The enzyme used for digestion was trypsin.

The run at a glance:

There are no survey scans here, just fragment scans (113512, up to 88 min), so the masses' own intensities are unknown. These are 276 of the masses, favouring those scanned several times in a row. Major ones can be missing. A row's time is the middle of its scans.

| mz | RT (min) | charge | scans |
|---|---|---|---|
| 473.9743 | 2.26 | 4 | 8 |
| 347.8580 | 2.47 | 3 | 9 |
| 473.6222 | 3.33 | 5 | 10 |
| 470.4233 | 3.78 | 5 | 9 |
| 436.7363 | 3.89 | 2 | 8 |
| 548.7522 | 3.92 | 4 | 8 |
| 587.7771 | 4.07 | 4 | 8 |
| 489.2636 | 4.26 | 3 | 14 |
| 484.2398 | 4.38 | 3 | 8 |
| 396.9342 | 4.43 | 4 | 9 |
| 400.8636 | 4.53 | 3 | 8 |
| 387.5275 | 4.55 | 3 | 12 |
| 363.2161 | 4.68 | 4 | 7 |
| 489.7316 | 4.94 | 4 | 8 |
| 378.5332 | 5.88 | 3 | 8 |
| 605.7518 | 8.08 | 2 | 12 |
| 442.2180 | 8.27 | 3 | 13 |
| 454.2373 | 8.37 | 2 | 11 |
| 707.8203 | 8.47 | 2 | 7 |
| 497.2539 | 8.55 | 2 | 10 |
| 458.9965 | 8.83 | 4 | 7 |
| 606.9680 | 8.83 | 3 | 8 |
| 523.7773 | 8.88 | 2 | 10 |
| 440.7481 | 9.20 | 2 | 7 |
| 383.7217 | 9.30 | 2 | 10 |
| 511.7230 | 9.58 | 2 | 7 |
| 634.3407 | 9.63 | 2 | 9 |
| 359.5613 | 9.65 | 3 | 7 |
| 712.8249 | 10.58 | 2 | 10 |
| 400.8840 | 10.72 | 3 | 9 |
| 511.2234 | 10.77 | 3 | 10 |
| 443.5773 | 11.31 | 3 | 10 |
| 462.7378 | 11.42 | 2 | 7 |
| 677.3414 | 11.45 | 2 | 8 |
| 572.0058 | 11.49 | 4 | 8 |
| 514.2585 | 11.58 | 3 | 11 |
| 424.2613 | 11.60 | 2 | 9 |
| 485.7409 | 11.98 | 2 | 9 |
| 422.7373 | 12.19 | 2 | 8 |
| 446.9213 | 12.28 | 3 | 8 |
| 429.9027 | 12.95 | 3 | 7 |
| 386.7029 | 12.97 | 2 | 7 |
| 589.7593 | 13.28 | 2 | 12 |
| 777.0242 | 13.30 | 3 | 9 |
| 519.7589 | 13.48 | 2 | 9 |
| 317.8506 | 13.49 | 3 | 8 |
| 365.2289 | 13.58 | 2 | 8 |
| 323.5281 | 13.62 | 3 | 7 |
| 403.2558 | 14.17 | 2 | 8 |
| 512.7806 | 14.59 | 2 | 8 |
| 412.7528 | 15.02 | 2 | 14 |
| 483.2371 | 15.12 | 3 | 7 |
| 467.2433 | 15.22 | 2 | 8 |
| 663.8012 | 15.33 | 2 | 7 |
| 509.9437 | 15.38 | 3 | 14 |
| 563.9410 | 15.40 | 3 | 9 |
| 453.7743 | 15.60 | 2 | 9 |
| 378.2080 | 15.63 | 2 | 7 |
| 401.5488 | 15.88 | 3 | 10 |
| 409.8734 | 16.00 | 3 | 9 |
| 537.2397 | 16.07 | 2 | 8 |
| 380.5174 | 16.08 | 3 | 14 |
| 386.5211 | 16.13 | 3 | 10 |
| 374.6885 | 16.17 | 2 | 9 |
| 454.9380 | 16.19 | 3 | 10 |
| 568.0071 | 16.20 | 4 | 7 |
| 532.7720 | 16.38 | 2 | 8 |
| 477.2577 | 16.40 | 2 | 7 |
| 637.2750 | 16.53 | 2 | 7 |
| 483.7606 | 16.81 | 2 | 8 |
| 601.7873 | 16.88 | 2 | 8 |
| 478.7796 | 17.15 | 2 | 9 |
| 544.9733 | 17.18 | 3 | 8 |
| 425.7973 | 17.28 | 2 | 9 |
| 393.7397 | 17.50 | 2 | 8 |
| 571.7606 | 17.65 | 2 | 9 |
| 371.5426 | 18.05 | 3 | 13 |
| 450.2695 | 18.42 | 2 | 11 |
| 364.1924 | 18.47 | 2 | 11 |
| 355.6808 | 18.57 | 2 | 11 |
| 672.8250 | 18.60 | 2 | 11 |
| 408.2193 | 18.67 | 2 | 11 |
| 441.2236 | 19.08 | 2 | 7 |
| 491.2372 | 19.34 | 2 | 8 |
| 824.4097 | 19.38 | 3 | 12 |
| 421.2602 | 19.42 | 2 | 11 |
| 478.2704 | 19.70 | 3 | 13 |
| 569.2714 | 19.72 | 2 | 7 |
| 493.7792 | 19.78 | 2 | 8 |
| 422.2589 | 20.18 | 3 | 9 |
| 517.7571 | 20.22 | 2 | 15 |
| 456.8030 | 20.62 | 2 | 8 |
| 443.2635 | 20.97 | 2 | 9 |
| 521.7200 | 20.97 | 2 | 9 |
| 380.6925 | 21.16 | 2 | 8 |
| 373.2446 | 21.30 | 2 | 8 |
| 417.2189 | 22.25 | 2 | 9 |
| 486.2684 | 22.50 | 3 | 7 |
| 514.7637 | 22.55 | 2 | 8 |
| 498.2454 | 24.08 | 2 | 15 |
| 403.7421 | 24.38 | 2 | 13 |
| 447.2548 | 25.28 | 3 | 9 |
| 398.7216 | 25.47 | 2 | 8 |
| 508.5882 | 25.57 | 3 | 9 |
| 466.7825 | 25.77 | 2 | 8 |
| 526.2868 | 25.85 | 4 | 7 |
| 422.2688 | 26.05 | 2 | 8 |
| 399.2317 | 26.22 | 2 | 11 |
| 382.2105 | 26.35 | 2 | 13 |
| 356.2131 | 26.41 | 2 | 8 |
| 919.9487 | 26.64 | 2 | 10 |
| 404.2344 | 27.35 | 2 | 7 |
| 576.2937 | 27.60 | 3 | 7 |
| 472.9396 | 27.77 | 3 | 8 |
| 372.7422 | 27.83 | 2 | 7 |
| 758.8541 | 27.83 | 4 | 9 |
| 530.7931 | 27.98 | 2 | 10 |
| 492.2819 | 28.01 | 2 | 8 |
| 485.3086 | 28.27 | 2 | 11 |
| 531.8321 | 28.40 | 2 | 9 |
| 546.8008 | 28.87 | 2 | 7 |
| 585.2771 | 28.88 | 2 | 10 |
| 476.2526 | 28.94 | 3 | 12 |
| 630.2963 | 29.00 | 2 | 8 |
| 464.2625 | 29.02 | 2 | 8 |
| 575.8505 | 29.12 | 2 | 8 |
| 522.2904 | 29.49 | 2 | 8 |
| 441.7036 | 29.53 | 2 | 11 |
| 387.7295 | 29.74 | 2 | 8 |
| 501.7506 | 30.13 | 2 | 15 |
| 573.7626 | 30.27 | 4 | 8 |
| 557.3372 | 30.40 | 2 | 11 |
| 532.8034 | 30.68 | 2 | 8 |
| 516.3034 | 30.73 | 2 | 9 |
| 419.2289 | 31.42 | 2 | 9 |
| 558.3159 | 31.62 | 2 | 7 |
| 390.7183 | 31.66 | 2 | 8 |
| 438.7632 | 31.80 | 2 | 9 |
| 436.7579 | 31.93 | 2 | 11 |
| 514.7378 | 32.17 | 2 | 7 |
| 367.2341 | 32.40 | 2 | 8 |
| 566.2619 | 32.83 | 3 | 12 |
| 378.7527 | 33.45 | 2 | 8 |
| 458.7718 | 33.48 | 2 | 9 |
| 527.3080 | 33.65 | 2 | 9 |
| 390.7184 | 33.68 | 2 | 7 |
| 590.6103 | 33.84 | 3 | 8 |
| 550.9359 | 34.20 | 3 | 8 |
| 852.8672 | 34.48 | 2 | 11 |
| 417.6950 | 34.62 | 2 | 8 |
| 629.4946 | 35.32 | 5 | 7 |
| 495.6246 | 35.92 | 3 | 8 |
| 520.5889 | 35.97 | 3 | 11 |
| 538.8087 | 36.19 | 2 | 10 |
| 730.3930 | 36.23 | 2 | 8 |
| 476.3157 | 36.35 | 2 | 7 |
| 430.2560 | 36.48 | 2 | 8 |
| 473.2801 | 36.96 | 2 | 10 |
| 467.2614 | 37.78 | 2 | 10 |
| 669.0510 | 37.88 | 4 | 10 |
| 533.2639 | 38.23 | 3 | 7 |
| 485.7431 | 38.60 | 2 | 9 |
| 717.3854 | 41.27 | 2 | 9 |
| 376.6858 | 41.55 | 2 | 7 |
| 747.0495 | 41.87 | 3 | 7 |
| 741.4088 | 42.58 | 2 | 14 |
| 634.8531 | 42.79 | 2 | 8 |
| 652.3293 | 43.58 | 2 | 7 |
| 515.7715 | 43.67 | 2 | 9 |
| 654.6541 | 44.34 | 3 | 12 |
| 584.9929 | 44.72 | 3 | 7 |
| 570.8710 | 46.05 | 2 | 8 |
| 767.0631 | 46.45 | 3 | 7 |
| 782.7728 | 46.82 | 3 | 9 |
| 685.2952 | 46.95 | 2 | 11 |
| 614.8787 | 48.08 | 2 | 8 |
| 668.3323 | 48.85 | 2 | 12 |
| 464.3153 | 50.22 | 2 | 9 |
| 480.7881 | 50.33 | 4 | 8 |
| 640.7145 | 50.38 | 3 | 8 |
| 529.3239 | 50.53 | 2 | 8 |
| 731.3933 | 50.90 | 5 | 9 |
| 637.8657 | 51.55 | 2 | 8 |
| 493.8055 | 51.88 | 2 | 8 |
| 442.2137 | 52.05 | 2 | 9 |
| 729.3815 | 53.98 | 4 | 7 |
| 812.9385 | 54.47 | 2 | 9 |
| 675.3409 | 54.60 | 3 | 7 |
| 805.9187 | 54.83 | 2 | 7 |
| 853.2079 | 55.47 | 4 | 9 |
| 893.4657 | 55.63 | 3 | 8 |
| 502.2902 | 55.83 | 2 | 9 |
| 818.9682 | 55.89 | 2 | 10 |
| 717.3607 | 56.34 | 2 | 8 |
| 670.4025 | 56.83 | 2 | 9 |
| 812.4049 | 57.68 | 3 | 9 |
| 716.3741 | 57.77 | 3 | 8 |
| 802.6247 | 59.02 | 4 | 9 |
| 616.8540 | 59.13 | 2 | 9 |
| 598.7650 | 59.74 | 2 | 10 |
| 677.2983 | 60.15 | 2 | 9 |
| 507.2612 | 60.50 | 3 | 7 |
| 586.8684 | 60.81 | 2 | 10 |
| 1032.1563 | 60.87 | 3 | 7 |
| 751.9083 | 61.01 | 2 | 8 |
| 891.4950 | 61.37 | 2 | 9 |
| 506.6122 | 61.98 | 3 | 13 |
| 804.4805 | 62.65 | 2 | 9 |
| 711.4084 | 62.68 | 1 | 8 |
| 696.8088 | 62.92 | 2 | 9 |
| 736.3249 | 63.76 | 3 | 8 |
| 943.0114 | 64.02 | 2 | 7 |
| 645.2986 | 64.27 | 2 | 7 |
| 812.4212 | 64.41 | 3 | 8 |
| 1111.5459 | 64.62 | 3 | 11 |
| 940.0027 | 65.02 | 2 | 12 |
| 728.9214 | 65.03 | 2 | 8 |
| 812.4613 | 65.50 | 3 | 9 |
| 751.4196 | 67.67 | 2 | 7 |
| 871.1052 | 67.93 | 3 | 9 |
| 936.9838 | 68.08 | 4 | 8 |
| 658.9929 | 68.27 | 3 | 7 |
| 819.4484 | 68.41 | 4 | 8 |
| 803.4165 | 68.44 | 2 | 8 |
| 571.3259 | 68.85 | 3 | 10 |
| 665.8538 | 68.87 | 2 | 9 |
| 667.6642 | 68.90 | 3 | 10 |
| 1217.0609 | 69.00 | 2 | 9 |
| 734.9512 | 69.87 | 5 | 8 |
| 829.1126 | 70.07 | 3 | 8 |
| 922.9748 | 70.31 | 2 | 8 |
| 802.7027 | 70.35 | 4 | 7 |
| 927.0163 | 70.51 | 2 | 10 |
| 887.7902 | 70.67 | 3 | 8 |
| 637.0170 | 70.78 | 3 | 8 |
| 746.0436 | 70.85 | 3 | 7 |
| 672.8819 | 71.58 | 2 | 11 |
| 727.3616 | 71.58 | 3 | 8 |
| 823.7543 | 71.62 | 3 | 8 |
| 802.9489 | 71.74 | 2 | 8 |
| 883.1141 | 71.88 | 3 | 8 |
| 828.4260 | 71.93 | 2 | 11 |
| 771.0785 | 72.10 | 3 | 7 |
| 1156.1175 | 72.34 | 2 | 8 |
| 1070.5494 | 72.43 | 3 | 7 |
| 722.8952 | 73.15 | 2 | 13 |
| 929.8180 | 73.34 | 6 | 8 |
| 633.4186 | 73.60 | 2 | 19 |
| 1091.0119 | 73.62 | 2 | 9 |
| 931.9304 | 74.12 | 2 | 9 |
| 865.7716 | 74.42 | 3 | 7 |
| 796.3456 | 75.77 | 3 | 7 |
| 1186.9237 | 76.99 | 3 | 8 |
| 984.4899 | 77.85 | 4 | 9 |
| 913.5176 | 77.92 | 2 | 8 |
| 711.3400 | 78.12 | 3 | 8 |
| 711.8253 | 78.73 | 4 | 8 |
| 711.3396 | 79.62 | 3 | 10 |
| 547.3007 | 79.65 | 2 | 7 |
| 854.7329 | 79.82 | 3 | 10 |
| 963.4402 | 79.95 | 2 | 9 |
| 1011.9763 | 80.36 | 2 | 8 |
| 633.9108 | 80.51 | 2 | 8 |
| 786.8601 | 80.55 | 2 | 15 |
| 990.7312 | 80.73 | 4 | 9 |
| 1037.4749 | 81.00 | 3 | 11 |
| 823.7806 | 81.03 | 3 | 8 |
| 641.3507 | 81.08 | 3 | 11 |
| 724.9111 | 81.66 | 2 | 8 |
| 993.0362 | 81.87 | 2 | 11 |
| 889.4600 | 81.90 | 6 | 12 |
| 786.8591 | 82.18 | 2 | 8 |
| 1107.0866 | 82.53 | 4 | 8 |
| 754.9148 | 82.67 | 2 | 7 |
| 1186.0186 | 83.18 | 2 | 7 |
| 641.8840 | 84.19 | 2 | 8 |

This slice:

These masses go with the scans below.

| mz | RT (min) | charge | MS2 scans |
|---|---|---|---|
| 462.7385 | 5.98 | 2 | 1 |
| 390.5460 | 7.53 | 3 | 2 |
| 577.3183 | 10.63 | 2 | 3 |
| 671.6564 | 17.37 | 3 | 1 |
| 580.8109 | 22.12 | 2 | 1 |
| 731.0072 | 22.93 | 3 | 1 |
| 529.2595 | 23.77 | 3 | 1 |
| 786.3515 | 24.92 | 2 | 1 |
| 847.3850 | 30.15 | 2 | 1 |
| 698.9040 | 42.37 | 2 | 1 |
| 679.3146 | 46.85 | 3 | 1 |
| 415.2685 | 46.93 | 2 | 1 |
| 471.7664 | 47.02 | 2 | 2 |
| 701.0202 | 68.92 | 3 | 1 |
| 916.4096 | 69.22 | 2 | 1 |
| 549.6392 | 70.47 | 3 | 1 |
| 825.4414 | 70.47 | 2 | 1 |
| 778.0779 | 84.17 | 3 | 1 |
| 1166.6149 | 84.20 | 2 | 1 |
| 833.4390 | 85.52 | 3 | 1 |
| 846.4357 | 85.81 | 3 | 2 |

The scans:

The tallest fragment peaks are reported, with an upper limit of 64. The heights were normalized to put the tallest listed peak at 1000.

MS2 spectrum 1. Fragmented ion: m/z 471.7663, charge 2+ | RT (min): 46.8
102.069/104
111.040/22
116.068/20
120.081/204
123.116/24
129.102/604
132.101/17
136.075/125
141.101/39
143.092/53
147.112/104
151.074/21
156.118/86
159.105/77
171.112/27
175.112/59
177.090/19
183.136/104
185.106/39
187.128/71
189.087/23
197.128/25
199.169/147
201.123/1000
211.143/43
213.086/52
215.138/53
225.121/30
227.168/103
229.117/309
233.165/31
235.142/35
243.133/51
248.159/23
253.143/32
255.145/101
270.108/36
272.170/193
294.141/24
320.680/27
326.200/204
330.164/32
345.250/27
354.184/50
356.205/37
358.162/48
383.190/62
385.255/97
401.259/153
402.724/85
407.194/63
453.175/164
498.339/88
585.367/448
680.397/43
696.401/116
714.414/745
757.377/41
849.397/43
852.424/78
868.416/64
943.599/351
Fragment annotation: 272.170 = y2, 385.255 = y3, 498.339 = y4, 585.367 = y5, 714.414 = y6, 229.117 = b2, 358.162 = b3, 255.145 = y2-NH3, 696.401 = y6-H2O, 201.123 = a2, 330.164 = a3, 211.143 = internal LP, 215.138 = internal IE-CO, 225.121 = internal IE-H2O, 243.133 = internal IE
What it could be:
1. DIESLLPR (high)

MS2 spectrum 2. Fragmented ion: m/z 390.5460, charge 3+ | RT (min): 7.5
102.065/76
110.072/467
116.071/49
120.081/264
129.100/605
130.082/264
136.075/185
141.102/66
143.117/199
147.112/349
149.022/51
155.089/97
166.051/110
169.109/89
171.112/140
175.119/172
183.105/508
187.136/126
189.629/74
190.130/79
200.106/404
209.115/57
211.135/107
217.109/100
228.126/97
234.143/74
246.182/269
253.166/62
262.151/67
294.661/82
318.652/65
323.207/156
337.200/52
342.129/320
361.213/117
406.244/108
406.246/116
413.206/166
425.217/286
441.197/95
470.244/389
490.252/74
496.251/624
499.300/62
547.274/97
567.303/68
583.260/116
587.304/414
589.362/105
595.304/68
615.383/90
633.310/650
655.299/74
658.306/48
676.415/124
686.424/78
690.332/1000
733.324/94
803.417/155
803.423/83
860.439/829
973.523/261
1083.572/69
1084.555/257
Fragment annotation: 147.112 = y1, 246.182 = y2, 490.252 = y4, 587.304 = y5, 323.207 = b3, 470.244 = b4, 406.246 = b4-CH4SO
What it could be:
1. KPPM(+15.99)LPEDVK (fairly high)

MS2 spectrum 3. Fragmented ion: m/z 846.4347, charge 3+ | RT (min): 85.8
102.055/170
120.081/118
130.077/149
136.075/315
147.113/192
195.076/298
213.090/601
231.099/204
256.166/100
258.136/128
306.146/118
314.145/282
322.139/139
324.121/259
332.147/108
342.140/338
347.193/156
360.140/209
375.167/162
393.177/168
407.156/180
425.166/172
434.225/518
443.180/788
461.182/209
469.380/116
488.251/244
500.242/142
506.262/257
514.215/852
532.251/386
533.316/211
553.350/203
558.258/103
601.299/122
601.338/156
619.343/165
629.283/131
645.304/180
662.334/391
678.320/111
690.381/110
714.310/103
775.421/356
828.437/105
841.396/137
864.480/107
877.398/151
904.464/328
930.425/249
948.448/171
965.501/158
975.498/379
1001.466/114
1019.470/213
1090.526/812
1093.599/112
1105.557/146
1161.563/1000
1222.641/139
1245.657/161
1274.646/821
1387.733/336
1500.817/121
Fragment annotation: 147.113 = y1, 347.193 = y3, 434.225 = y4, 662.334 = y6, 775.421 = y7, 904.464 = y8, 975.498 = y9, 488.251 = y9^2, 1090.526 = y10, 1161.563 = y11, 1274.646 = y12, 1387.733 = y13, 1500.817 = y14, 231.099 = b2, 360.140 = b3, 645.304 = b6, 213.090 = b2-H2O, 443.180 = b4-H2O, 514.215 = b5-H2O, 877.398 = b8-H2O, 1019.470 = b10-H2O, 102.055 = a1, 332.147 = a3, 256.166 = internal AAL, 306.146 = internal YAA, 322.139 = internal SYA, 393.177 = internal SYAA, 136.075 = immonium Y
What it could be:
1. (+42.01)-STETALSYAALILADAEIEVSAEK (high)

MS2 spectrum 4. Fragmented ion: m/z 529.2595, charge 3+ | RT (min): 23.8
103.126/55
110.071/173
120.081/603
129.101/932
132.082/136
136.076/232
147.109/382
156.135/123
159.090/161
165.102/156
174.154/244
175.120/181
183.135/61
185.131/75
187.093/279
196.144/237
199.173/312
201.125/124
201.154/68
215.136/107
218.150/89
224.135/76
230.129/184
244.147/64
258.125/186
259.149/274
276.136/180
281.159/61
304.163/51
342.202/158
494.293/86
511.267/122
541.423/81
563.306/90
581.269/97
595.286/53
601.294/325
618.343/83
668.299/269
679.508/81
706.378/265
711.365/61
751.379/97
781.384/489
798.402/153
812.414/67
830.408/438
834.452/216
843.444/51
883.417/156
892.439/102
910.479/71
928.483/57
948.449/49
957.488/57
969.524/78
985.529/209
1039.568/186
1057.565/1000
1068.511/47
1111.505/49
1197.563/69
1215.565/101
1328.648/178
Fragment annotation: 218.150 = y2, 494.293 = y4, 706.378 = y6, 843.444 = y7, 957.488 = y8, 1215.565 = y10, 1328.648 = y11, 258.125 = b2, 129.101 = y1-H2O, 201.125 = y2-NH3, 1068.511 = y9-H2O, 1197.563 = y10-H2O, 230.129 = a2, 110.071 = immonium H, 136.076 = immonium Y, 159.090 = immonium W
What it could be:
1. AWLEENHPDLYAK (high)

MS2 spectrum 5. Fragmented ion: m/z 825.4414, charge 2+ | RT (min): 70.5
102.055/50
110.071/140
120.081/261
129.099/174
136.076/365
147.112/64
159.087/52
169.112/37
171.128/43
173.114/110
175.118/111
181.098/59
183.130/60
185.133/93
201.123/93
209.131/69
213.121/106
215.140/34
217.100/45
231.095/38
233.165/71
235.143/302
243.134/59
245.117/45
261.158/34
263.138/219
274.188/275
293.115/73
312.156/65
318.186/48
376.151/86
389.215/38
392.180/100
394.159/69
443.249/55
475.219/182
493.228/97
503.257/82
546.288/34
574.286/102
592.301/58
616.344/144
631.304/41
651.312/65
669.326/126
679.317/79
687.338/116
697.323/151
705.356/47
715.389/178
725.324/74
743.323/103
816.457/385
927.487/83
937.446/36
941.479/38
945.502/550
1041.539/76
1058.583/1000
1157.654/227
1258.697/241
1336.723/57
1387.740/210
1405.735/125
Fragment annotation: 175.118 = y1, 274.188 = y2, 389.215 = y3, 503.257 = y4, 616.344 = y5, 816.457 = y7, 945.502 = y8, 1058.583 = y9, 1157.654 = y10, 1258.697 = y11, 1387.740 = y12, 263.138 = b2, 392.180 = b3, 493.228 = b4, 592.301 = b5, 927.487 = y8-H2O, 475.219 = b4-H2O, 574.286 = b5-H2O, 235.143 = a2, 201.123 = internal TV, 215.140 = internal LE-CO, 231.095 = internal ET, 243.134 = internal LE, 293.115 = internal YE, 376.151 = internal YET-H2O, 394.159 = internal YET, 443.249 = internal ETVL, 102.055 = immonium E, 136.076 = immonium Y
What it could be:
1. VYETVLETVINDVR (high)

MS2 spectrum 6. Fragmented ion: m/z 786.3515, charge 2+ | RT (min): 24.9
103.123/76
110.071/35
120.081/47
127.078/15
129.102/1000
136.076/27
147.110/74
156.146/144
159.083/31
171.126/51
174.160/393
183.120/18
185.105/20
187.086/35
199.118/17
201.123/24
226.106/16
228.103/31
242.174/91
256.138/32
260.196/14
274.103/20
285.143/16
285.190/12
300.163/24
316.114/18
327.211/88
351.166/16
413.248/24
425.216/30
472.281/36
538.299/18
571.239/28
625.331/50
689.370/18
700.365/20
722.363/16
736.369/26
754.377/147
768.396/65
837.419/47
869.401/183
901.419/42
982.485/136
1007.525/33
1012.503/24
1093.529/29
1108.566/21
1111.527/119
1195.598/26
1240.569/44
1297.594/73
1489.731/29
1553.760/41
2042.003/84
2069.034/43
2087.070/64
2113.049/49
Fragment annotation: 425.216 = y3, 538.299 = y4, 625.331 = y5, 754.377 = y6, 869.401 = y7, 982.485 = y8, 1111.527 = y9, 1240.569 = y10, 1297.594 = y11, 274.103 = b3, 736.369 = y6-H2O, 316.114 = internal GEE, 136.076 = immonium Y
What it could be:
1. N(+0.98)GTGEEIDESLYSR selected as M+1 (fairly high)

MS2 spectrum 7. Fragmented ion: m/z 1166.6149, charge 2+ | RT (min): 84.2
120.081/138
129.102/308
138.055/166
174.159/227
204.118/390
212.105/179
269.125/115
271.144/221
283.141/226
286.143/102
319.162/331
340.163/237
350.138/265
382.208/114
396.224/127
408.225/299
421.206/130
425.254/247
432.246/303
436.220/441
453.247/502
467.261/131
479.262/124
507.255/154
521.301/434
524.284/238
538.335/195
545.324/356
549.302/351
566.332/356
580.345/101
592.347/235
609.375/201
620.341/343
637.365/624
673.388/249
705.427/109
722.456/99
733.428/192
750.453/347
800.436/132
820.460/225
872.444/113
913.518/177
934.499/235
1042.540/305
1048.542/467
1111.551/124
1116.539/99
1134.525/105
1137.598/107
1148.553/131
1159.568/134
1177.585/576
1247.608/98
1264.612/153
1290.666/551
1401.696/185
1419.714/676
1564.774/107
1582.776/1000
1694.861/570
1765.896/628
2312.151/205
Fragment annotation: 319.162 = y3, 432.246 = y4, 545.324 = y5, 673.388 = y6, 820.460 = y7, 934.499 = y8, 1048.542 = y9, 1177.585 = y10, 1290.666 = y11, 1419.714 = y12, 1582.776 = y13, 382.208 = b4, 453.247 = b5, 566.332 = b6, 637.365 = b7, 750.453 = b8, 913.518 = b9, 129.102 = y1-H2O, 1159.568 = y10-H2O, 1401.696 = y12-H2O, 1564.774 = y13-H2O, 436.220 = b5-NH3, 549.302 = b6-NH3, 620.341 = b7-NH3, 733.428 = b8-NH3, 425.254 = a5, 538.335 = a6, 609.375 = a7, 722.456 = a8, 212.105 = internal PN, 269.125 = internal GPN, 283.141 = internal PNA, 340.163 = internal GPNA, 396.224 = internal PNAL, 467.261 = internal PNALA, 580.345 = internal PNALAL, 120.081 = immonium F
What it could be:
1. LGPNALALYEIENNFQLLDGK (high)

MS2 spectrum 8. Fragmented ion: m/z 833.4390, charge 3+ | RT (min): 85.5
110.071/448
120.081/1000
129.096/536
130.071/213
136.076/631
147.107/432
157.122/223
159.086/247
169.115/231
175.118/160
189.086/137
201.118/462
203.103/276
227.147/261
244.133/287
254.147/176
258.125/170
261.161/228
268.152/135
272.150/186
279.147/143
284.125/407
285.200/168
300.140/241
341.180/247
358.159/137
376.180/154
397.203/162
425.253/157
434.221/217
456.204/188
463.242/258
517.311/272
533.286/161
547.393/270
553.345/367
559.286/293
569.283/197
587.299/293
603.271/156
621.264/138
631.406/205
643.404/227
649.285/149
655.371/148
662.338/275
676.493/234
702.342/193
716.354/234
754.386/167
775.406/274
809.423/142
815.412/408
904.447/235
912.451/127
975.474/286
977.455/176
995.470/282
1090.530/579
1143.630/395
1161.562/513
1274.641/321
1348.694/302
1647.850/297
Fragment annotation: 434.221 = y4, 533.286 = y5, 662.338 = y6, 775.406 = y7, 904.447 = y8, 1090.530 = y10, 1161.562 = y11, 1274.641 = y12, 189.086 = b2, 995.470 = b10, 977.455 = b10-H2O, 136.076 = immonium Y
What it could be:
1. STETALSYAALILADAEIEVSAEK selected as M+3 (fairly high)

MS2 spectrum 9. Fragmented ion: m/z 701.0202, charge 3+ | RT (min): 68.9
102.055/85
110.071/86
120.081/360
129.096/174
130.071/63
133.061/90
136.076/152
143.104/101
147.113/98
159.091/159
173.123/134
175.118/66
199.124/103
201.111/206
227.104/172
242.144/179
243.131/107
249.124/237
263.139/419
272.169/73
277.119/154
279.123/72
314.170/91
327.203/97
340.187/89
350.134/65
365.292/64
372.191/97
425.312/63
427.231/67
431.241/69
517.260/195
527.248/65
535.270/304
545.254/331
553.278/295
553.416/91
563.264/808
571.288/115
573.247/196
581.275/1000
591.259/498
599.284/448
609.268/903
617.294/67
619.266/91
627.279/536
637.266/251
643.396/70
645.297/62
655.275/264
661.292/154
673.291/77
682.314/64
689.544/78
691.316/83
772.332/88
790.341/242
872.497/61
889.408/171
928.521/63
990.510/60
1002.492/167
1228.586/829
Fragment annotation: 147.113 = y1, 431.241 = y3, 661.292 = y5, 790.341 = y6, 889.408 = y7, 1002.492 = y8, 1228.586 = y10, 571.288 = y15^3, 277.119 = b2, 772.332 = y6-H2O, 372.191 = b3-H2O, 102.055 = a1, 249.124 = a2, 314.170 = internal LEA, 340.187 = internal LPE, 110.071 = immonium H, 120.081 = immonium F
What it could be:
1. EFLEAIGLPELVEN(+0.98)DFHK (fairly high)

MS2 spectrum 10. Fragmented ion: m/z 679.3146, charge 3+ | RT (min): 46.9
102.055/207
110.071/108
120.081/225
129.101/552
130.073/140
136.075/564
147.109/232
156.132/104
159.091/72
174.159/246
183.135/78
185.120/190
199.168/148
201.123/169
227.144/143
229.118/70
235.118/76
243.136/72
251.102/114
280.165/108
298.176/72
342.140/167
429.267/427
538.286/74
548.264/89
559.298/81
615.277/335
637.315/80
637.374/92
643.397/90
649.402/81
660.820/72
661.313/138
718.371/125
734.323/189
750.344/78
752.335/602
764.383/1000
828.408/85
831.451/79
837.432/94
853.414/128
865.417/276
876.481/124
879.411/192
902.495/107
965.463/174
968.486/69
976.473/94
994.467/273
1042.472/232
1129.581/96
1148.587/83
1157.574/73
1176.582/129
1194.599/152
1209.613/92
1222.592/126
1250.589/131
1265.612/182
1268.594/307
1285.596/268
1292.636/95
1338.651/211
Fragment annotation: 538.286 = y4, 764.383 = y6, 879.411 = y7, 1042.472 = y8, 235.118 = b2, 637.315 = b6, 752.335 = b7, 865.417 = b8, 994.467 = b9, 129.101 = y1-H2O, 548.264 = b5-H2O, 734.323 = b7-H2O, 615.277 = internal PPFSAD, 102.055 = immonium E, 110.071 = immonium H, 120.081 = immonium F, 136.075 = immonium Y
What it could be:
1. HPPFSADIEYDPEDYLK (high)

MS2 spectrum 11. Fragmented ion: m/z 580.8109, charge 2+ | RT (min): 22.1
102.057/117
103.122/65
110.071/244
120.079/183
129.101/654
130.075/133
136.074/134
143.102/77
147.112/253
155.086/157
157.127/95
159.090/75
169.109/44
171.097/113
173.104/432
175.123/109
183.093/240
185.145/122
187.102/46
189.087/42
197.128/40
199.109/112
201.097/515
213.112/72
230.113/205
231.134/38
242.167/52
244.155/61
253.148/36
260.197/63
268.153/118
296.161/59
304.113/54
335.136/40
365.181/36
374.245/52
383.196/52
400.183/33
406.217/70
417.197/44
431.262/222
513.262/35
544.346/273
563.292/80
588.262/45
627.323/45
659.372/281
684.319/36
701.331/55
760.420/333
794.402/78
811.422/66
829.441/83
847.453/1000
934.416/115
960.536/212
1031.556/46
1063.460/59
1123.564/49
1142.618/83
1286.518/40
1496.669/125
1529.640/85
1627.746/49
Fragment annotation: 147.112 = y1, 260.197 = y2, 431.262 = y4, 544.346 = y5, 659.372 = y6, 760.420 = y7, 847.453 = y8, 960.536 = y9, 129.101 = y1-H2O, 829.441 = y8-H2O, 296.161 = b3-H2O, 383.196 = b4-H2O, 102.057 = a1, 304.113 = internal STD, 400.183 = internal DIGN, 417.197 = internal ISTD
What it could be:
1. EAISTDIGNIK (high)

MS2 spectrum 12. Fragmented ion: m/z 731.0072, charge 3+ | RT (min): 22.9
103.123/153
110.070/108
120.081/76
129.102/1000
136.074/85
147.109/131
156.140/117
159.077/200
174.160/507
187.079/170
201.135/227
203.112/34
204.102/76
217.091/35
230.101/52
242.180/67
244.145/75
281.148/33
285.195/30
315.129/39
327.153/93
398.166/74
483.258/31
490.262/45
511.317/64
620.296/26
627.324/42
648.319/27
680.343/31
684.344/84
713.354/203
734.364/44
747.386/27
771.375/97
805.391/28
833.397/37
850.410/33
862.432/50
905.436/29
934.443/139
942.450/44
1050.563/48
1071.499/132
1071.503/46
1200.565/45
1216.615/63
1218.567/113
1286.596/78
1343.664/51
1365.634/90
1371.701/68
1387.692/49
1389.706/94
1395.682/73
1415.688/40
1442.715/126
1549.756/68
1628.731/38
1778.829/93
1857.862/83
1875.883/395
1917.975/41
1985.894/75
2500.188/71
Fragment annotation: 490.262 = y5, 627.324 = y6, 684.344 = y7, 771.375 = y8, 934.443 = y9, 1071.499 = y10, 1218.567 = y11, 1365.634 = y12, 1549.756 = y14, 1778.829 = y16, 1875.883 = y17, 315.129 = b3, 129.102 = y1-H2O, 1200.565 = y11-H2O, 1857.862 = y17-H2O, 159.077 = a2, 398.166 = internal PNDA, 110.070 = immonium H, 120.081 = immonium F, 136.074 = immonium Y
What it could be:
1. DAQPNDALFFHYSGHGGQTK selected as M+1 (high)

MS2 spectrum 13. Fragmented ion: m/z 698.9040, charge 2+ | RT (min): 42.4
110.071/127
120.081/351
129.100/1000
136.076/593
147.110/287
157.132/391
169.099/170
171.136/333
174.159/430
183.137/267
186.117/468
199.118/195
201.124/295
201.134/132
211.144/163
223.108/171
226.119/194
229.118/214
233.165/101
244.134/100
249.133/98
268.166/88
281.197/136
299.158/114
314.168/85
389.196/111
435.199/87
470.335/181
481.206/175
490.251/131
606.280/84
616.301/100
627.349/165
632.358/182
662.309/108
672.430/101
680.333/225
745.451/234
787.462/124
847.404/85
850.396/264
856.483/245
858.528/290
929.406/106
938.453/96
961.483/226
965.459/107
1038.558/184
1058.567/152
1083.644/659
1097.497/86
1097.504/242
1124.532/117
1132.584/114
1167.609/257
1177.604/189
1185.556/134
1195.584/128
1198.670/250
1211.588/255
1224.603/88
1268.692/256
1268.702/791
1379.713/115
Fragment annotation: 147.110 = y1, 632.358 = y6, 745.451 = y7, 858.528 = y8, 1083.644 = y10, 1198.670 = y11, 314.168 = b3, 1038.558 = b10
What it could be:
1. VVDPQLIESGIVK (high)

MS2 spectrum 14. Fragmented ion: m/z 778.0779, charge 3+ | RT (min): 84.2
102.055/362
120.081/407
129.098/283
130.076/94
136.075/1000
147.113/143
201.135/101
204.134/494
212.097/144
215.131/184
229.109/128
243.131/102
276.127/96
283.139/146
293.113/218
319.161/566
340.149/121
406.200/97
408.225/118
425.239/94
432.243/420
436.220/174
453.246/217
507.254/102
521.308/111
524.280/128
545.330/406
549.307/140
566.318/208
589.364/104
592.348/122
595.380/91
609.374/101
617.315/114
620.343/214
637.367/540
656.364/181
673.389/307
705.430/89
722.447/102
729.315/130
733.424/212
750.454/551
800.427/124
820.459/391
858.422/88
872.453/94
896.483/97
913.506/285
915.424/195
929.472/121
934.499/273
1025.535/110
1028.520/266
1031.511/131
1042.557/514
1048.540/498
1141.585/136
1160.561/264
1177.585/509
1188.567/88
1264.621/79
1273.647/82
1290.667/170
The same neutral mass as scan 7, at another charge and at about the same time. The peaks in common include scan 7's y4, y5, y6, y7, y8, y9, y10 and y11.
Fragment annotation: 147.113 = y1, 204.134 = y2, 319.161 = y3, 432.243 = y4, 545.330 = y5, 673.389 = y6, 820.459 = y7, 934.499 = y8, 1048.540 = y9, 1177.585 = y10, 1290.667 = y11, 453.246 = b5, 637.367 = b7, 750.454 = b8, 913.506 = b9, 1042.557 = b10, 656.364 = y6-NH3, 1031.511 = y9-NH3, 1160.561 = y10-NH3, 1273.647 = y11-NH3, 436.220 = b5-NH3, 549.307 = b6-NH3, 620.343 = b7-NH3, 733.424 = b8-NH3, 896.483 = b9-NH3, 1025.535 = b10-NH3, 609.374 = a7, 283.139 = internal PNA, 293.113 = internal YE, 406.200 = internal LYE, 102.055 = immonium E, 120.081 = immonium F, 136.075 = immonium Y
What it could be:
1. LGPNALALYEIENNFQLLDGK (high)

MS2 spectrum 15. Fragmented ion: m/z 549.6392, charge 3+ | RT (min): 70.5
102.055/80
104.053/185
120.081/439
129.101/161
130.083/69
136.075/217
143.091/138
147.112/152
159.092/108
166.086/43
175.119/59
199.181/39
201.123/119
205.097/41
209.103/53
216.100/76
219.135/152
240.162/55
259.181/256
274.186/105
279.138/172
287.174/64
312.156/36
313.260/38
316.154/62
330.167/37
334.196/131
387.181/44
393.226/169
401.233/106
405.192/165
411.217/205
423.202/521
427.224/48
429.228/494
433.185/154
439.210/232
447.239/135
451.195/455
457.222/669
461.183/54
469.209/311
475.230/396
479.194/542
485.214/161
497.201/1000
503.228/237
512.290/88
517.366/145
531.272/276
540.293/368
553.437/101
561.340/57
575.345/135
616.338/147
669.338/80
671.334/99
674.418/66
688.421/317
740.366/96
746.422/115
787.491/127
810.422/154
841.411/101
Fragment annotation: 147.112 = y1, 575.345 = y5, 688.421 = y6, 787.491 = y7, 209.103 = b2, 393.226 = b4, 540.293 = b5, 671.334 = b6, 129.101 = y1-H2O, 841.411 = b8-H2O, 312.156 = internal LSE-H2O, 330.167 = internal LSE, 102.055 = immonium E, 104.053 = immonium M, 120.081 = immonium F
What it could be:
1. HAALFMSTVLSEVLK selected as M+1 (high)

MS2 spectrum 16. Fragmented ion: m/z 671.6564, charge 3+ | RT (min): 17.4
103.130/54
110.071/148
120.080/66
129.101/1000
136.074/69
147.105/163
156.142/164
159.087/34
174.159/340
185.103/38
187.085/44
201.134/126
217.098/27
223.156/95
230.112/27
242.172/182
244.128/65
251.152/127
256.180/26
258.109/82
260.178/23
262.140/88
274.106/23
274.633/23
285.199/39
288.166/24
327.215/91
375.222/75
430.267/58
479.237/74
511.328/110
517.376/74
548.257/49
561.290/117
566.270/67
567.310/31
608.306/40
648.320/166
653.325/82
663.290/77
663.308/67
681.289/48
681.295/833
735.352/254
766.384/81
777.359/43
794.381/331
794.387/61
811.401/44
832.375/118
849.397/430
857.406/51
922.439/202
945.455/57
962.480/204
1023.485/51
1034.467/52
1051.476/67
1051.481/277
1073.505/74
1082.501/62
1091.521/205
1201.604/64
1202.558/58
Fragment annotation: 262.140 = y2, 375.222 = y3, 561.290 = y5, 648.320 = y6, 735.352 = y7, 849.397 = y8, 962.480 = y9, 1091.521 = y10, 251.152 = b2, 479.237 = b5, 566.270 = b6, 681.295 = b7, 794.381 = b8, 922.439 = b9, 1051.481 = b10, 129.101 = y1-H2O, 244.128 = y2-H2O, 832.375 = y8-NH3, 945.455 = y9-NH3, 1073.505 = y10-H2O, 1202.558 = y11-NH3, 548.257 = b6-H2O, 274.633 = b6-H2O^2, 663.290 = b7-H2O, 777.359 = b8-NH3, 223.156 = a2, 766.384 = a8, 1023.485 = a10, 230.112 = internal QE-CO, 258.109 = internal QE, 274.106 = internal SGE, 110.071 = immonium H
What it could be:
1. HIGGNSDLQELNSSGELDK (high)

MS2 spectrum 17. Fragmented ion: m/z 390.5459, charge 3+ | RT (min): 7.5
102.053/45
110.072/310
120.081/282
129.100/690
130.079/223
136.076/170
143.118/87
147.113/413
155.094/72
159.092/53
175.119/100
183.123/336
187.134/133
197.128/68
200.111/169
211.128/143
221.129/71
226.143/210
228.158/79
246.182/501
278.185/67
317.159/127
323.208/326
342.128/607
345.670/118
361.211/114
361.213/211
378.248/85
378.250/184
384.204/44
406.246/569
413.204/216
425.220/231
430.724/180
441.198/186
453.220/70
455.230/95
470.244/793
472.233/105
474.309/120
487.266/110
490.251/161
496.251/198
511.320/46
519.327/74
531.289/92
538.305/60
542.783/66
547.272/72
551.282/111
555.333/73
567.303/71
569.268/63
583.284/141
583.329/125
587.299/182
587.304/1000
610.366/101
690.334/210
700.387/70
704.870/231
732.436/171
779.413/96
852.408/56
Same precursor as scan 2 and at about the same time. The peaks in common include that scan's b3, b4, y1, y2, y4 and y5.
Fragment annotation: 147.113 = y1, 246.182 = y2, 361.211 = y3, 490.251 = y4, 587.304 = y5, 700.387 = y6, 323.208 = b3, 470.244 = b4, 583.329 = b5, 406.246 = b4-CH4SO, 453.220 = b4-NH3, 519.327 = b5-CH4SO, 555.333 = a5, 342.128 = internal PED, 441.198 = internal PEDV, 455.230 = internal PPM(+15.99)L
What it could be:
1. KPPM(+15.99)LPEDVK (high)

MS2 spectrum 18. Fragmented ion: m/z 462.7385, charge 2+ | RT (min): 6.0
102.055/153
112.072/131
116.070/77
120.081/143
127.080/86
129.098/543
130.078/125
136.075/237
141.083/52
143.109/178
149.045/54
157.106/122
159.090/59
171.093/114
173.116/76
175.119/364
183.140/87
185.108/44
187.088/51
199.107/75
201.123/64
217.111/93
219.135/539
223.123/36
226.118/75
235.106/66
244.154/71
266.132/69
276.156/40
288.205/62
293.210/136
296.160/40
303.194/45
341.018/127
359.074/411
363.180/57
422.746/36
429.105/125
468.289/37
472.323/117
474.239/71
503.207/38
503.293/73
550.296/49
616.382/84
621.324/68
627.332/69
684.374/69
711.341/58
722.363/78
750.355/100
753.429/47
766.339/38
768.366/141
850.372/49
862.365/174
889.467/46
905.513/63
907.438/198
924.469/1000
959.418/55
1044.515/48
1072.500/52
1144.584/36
Fragment annotation: 175.119 = y1, 711.341 = y5, 768.366 = y6, 474.239 = b4, 621.324 = b5, 750.355 = b6, 157.106 = y1-H2O, 722.363 = a6, 924.469 = precursor, 102.055 = immonium E, 120.081 = immonium F, 136.075 = immonium Y
What it could be:
1. RGPYFER (fairly high)

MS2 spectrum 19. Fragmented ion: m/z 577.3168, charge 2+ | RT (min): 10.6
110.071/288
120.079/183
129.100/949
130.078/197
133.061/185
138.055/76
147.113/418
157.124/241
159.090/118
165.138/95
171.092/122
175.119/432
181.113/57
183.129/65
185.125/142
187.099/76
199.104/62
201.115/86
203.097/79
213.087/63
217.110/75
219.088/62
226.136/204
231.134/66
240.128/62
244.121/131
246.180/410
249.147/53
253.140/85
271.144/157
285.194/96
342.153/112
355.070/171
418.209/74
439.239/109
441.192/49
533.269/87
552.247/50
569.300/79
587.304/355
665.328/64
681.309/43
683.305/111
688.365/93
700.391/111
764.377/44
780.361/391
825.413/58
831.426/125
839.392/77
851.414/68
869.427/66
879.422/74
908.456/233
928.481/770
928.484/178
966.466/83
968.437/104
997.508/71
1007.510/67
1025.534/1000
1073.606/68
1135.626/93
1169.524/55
Against scan 17, this peptide measures about 16.00 Da lighter. Recurring here: that scan's y1, y2, y5 and y6.
Fragment annotation: 147.113 = y1, 246.180 = y2, 587.304 = y5, 700.391 = y6, 831.426 = y7, 928.481 = y8, 1025.534 = y9, 908.456 = b8, 1007.510 = b9, 569.300 = y5-H2O, 439.239 = internal PPML, 683.305 = internal PMLPED
What it could be:
1. KPPMLPEDVK (high)

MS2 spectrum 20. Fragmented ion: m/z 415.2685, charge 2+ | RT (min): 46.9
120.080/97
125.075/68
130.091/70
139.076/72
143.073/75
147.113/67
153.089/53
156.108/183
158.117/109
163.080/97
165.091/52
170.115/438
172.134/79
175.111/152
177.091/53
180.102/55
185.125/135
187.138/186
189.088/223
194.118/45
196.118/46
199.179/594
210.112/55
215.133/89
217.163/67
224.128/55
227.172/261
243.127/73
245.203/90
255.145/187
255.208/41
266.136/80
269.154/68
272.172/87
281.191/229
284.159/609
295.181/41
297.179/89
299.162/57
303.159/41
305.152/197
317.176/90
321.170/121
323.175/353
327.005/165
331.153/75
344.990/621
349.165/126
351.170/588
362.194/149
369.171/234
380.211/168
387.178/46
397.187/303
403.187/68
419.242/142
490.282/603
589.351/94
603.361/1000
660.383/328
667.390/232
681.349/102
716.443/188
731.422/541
Fragment annotation: 272.172 = y2, 419.242 = y3, 490.282 = y4, 603.361 = y5, 716.443 = y6, 227.172 = b2, 255.145 = y2-NH3, 199.179 = a2, 120.080 = immonium F
What it could be:
1. LLIAFPR (fairly high)

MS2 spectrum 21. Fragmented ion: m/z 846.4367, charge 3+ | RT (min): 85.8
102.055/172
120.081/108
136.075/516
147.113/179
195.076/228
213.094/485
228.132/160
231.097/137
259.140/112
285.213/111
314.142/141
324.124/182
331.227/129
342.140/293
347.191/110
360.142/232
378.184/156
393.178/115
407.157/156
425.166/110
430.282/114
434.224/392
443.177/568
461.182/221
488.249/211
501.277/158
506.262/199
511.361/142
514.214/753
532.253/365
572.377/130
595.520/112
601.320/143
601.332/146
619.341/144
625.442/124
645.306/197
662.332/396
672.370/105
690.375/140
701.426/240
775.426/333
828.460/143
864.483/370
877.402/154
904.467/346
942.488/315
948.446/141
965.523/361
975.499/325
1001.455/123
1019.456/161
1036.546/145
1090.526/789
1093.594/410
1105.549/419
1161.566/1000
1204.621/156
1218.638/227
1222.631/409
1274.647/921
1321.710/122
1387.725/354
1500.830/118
The same precursor as scan 3 and at about the same time. The peaks in common include that scan's y8, y9, y9^2, y10, y11, y12, y13 and y14.
Fragment annotation: 147.113 = y1, 347.191 = y3, 434.224 = y4, 662.332 = y6, 775.426 = y7, 904.467 = y8, 975.499 = y9, 488.249 = y9^2, 1090.526 = y10, 1161.566 = y11, 1274.647 = y12, 1387.725 = y13, 1500.830 = y14, 1204.621 = y23^2, 231.097 = b2, 360.142 = b3, 461.182 = b4, 645.306 = b6, 443.177 = b4-H2O, 514.214 = b5-H2O, 877.402 = b8-H2O, 948.446 = b9-H2O, 1019.456 = b10-H2O, 102.055 = a1, 393.178 = internal SYAA, 136.075 = immonium Y
What it could be:
1. (+42.01)-STETALSYAALILADAEIEVSAEK (high)
Likely co-fragmented peptide: VAGITTNIGDYLVEGATYEAAVALK [z=3] - 228.132 = b3, 572.377 = y6, 864.483 = y8, 942.488 = b10, 1093.594 = y11, 1105.549 = b11, 1218.638 = b12, 1222.631 = y12

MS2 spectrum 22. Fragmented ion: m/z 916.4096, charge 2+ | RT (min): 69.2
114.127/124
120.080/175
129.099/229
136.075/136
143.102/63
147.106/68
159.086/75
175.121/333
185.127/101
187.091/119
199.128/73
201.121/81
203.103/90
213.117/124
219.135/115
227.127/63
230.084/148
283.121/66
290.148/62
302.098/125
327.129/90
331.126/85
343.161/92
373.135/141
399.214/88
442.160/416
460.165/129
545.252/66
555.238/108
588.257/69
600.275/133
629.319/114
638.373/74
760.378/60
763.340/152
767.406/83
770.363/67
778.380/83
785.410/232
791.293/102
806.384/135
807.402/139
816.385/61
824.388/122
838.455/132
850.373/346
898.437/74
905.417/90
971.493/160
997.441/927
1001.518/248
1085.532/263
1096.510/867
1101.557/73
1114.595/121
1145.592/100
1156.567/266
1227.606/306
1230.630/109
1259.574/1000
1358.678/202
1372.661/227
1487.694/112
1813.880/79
Fragment annotation: 175.121 = y1, 290.148 = y2, 600.275 = y4, 763.340 = y5, 850.373 = y6, 997.441 = y7, 1096.510 = y8, 1259.574 = y9, 1372.661 = y10, 1487.694 = y11, 460.165 = b4, 327.129 = b3-H2O, 442.160 = b4-H2O, 555.238 = b5-H2O, 203.103 = a2, 331.126 = internal TND, 343.161 = internal NDL, 120.080 = immonium F, 136.075 = immonium Y
What it could be:
1. ETNDLYVFSYFYDR (high)
Likely co-fragmented peptide: AANDSFAANWGVMVSHR [z=2] - 629.319 = y5, 785.410 = y7, 971.493 = y8, 1085.532 = y9, 1156.567 = y10, 1227.606 = y11

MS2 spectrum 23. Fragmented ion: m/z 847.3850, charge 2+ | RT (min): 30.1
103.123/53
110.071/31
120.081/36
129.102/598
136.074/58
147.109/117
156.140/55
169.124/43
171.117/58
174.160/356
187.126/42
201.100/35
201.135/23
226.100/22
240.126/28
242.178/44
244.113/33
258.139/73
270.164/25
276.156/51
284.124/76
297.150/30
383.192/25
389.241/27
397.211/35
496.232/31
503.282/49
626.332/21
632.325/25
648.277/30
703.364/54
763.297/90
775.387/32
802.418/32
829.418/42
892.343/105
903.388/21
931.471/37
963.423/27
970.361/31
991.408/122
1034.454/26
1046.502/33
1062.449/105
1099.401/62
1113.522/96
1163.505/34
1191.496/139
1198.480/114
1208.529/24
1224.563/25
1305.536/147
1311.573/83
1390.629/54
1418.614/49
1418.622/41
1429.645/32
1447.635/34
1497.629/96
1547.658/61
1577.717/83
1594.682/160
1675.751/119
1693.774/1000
Fragment annotation: 276.156 = y2, 389.241 = y3, 503.282 = y4, 632.325 = y5, 703.364 = y6, 931.471 = y8, 1046.502 = y9, 648.277 = b5, 763.297 = b6, 892.343 = b7, 991.408 = b8, 1062.449 = b9, 1191.496 = b10, 1305.536 = b11, 1418.622 = b12, 1547.658 = b13, 129.102 = y1-H2O, 963.423 = a8, 1034.454 = a9, 1163.505 = a10, 1390.629 = a12, 1693.774 = precursor, 120.081 = immonium F
What it could be:
1. DRDNFDEVAENLEK (high)

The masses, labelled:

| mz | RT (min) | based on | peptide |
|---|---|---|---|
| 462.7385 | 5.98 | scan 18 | RGPYFER |
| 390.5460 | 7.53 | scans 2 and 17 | KPPM(+15.99)LPEDVK |
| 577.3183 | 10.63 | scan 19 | KPPMLPEDVK |
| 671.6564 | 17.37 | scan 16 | HIGGNSDLQELNSSGELDK |
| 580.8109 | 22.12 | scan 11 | EAISTDIGNIK |
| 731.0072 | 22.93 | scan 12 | DAQPNDALFFHYSGHGGQTK selected as M+1 |
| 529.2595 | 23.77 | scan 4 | AWLEENHPDLYAK |
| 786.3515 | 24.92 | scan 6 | N(+0.98)GTGEEIDESLYSR selected as M+1 |
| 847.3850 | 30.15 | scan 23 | DRDNFDEVAENLEK |
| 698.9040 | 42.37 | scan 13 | VVDPQLIESGIVK |
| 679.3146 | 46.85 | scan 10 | HPPFSADIEYDPEDYLK |
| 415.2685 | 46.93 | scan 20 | LLIAFPR |
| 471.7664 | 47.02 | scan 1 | DIESLLPR |
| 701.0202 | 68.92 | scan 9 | EFLEAIGLPELVEN(+0.98)DFHK |
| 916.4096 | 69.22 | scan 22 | ETNDLYVFSYFYDR |
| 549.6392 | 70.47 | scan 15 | HAALFMSTVLSEVLK selected as M+1 |
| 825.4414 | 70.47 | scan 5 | VYETVLETVINDVR |
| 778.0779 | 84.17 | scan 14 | LGPNALALYEIENNFQLLDGK |
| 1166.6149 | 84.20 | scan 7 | LGPNALALYEIENNFQLLDGK |
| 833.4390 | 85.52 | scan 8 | STETALSYAALILADAEIEVSAEK selected as M+3 |
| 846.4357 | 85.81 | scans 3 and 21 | (+42.01)-STETALSYAALILADAEIEVSAEK |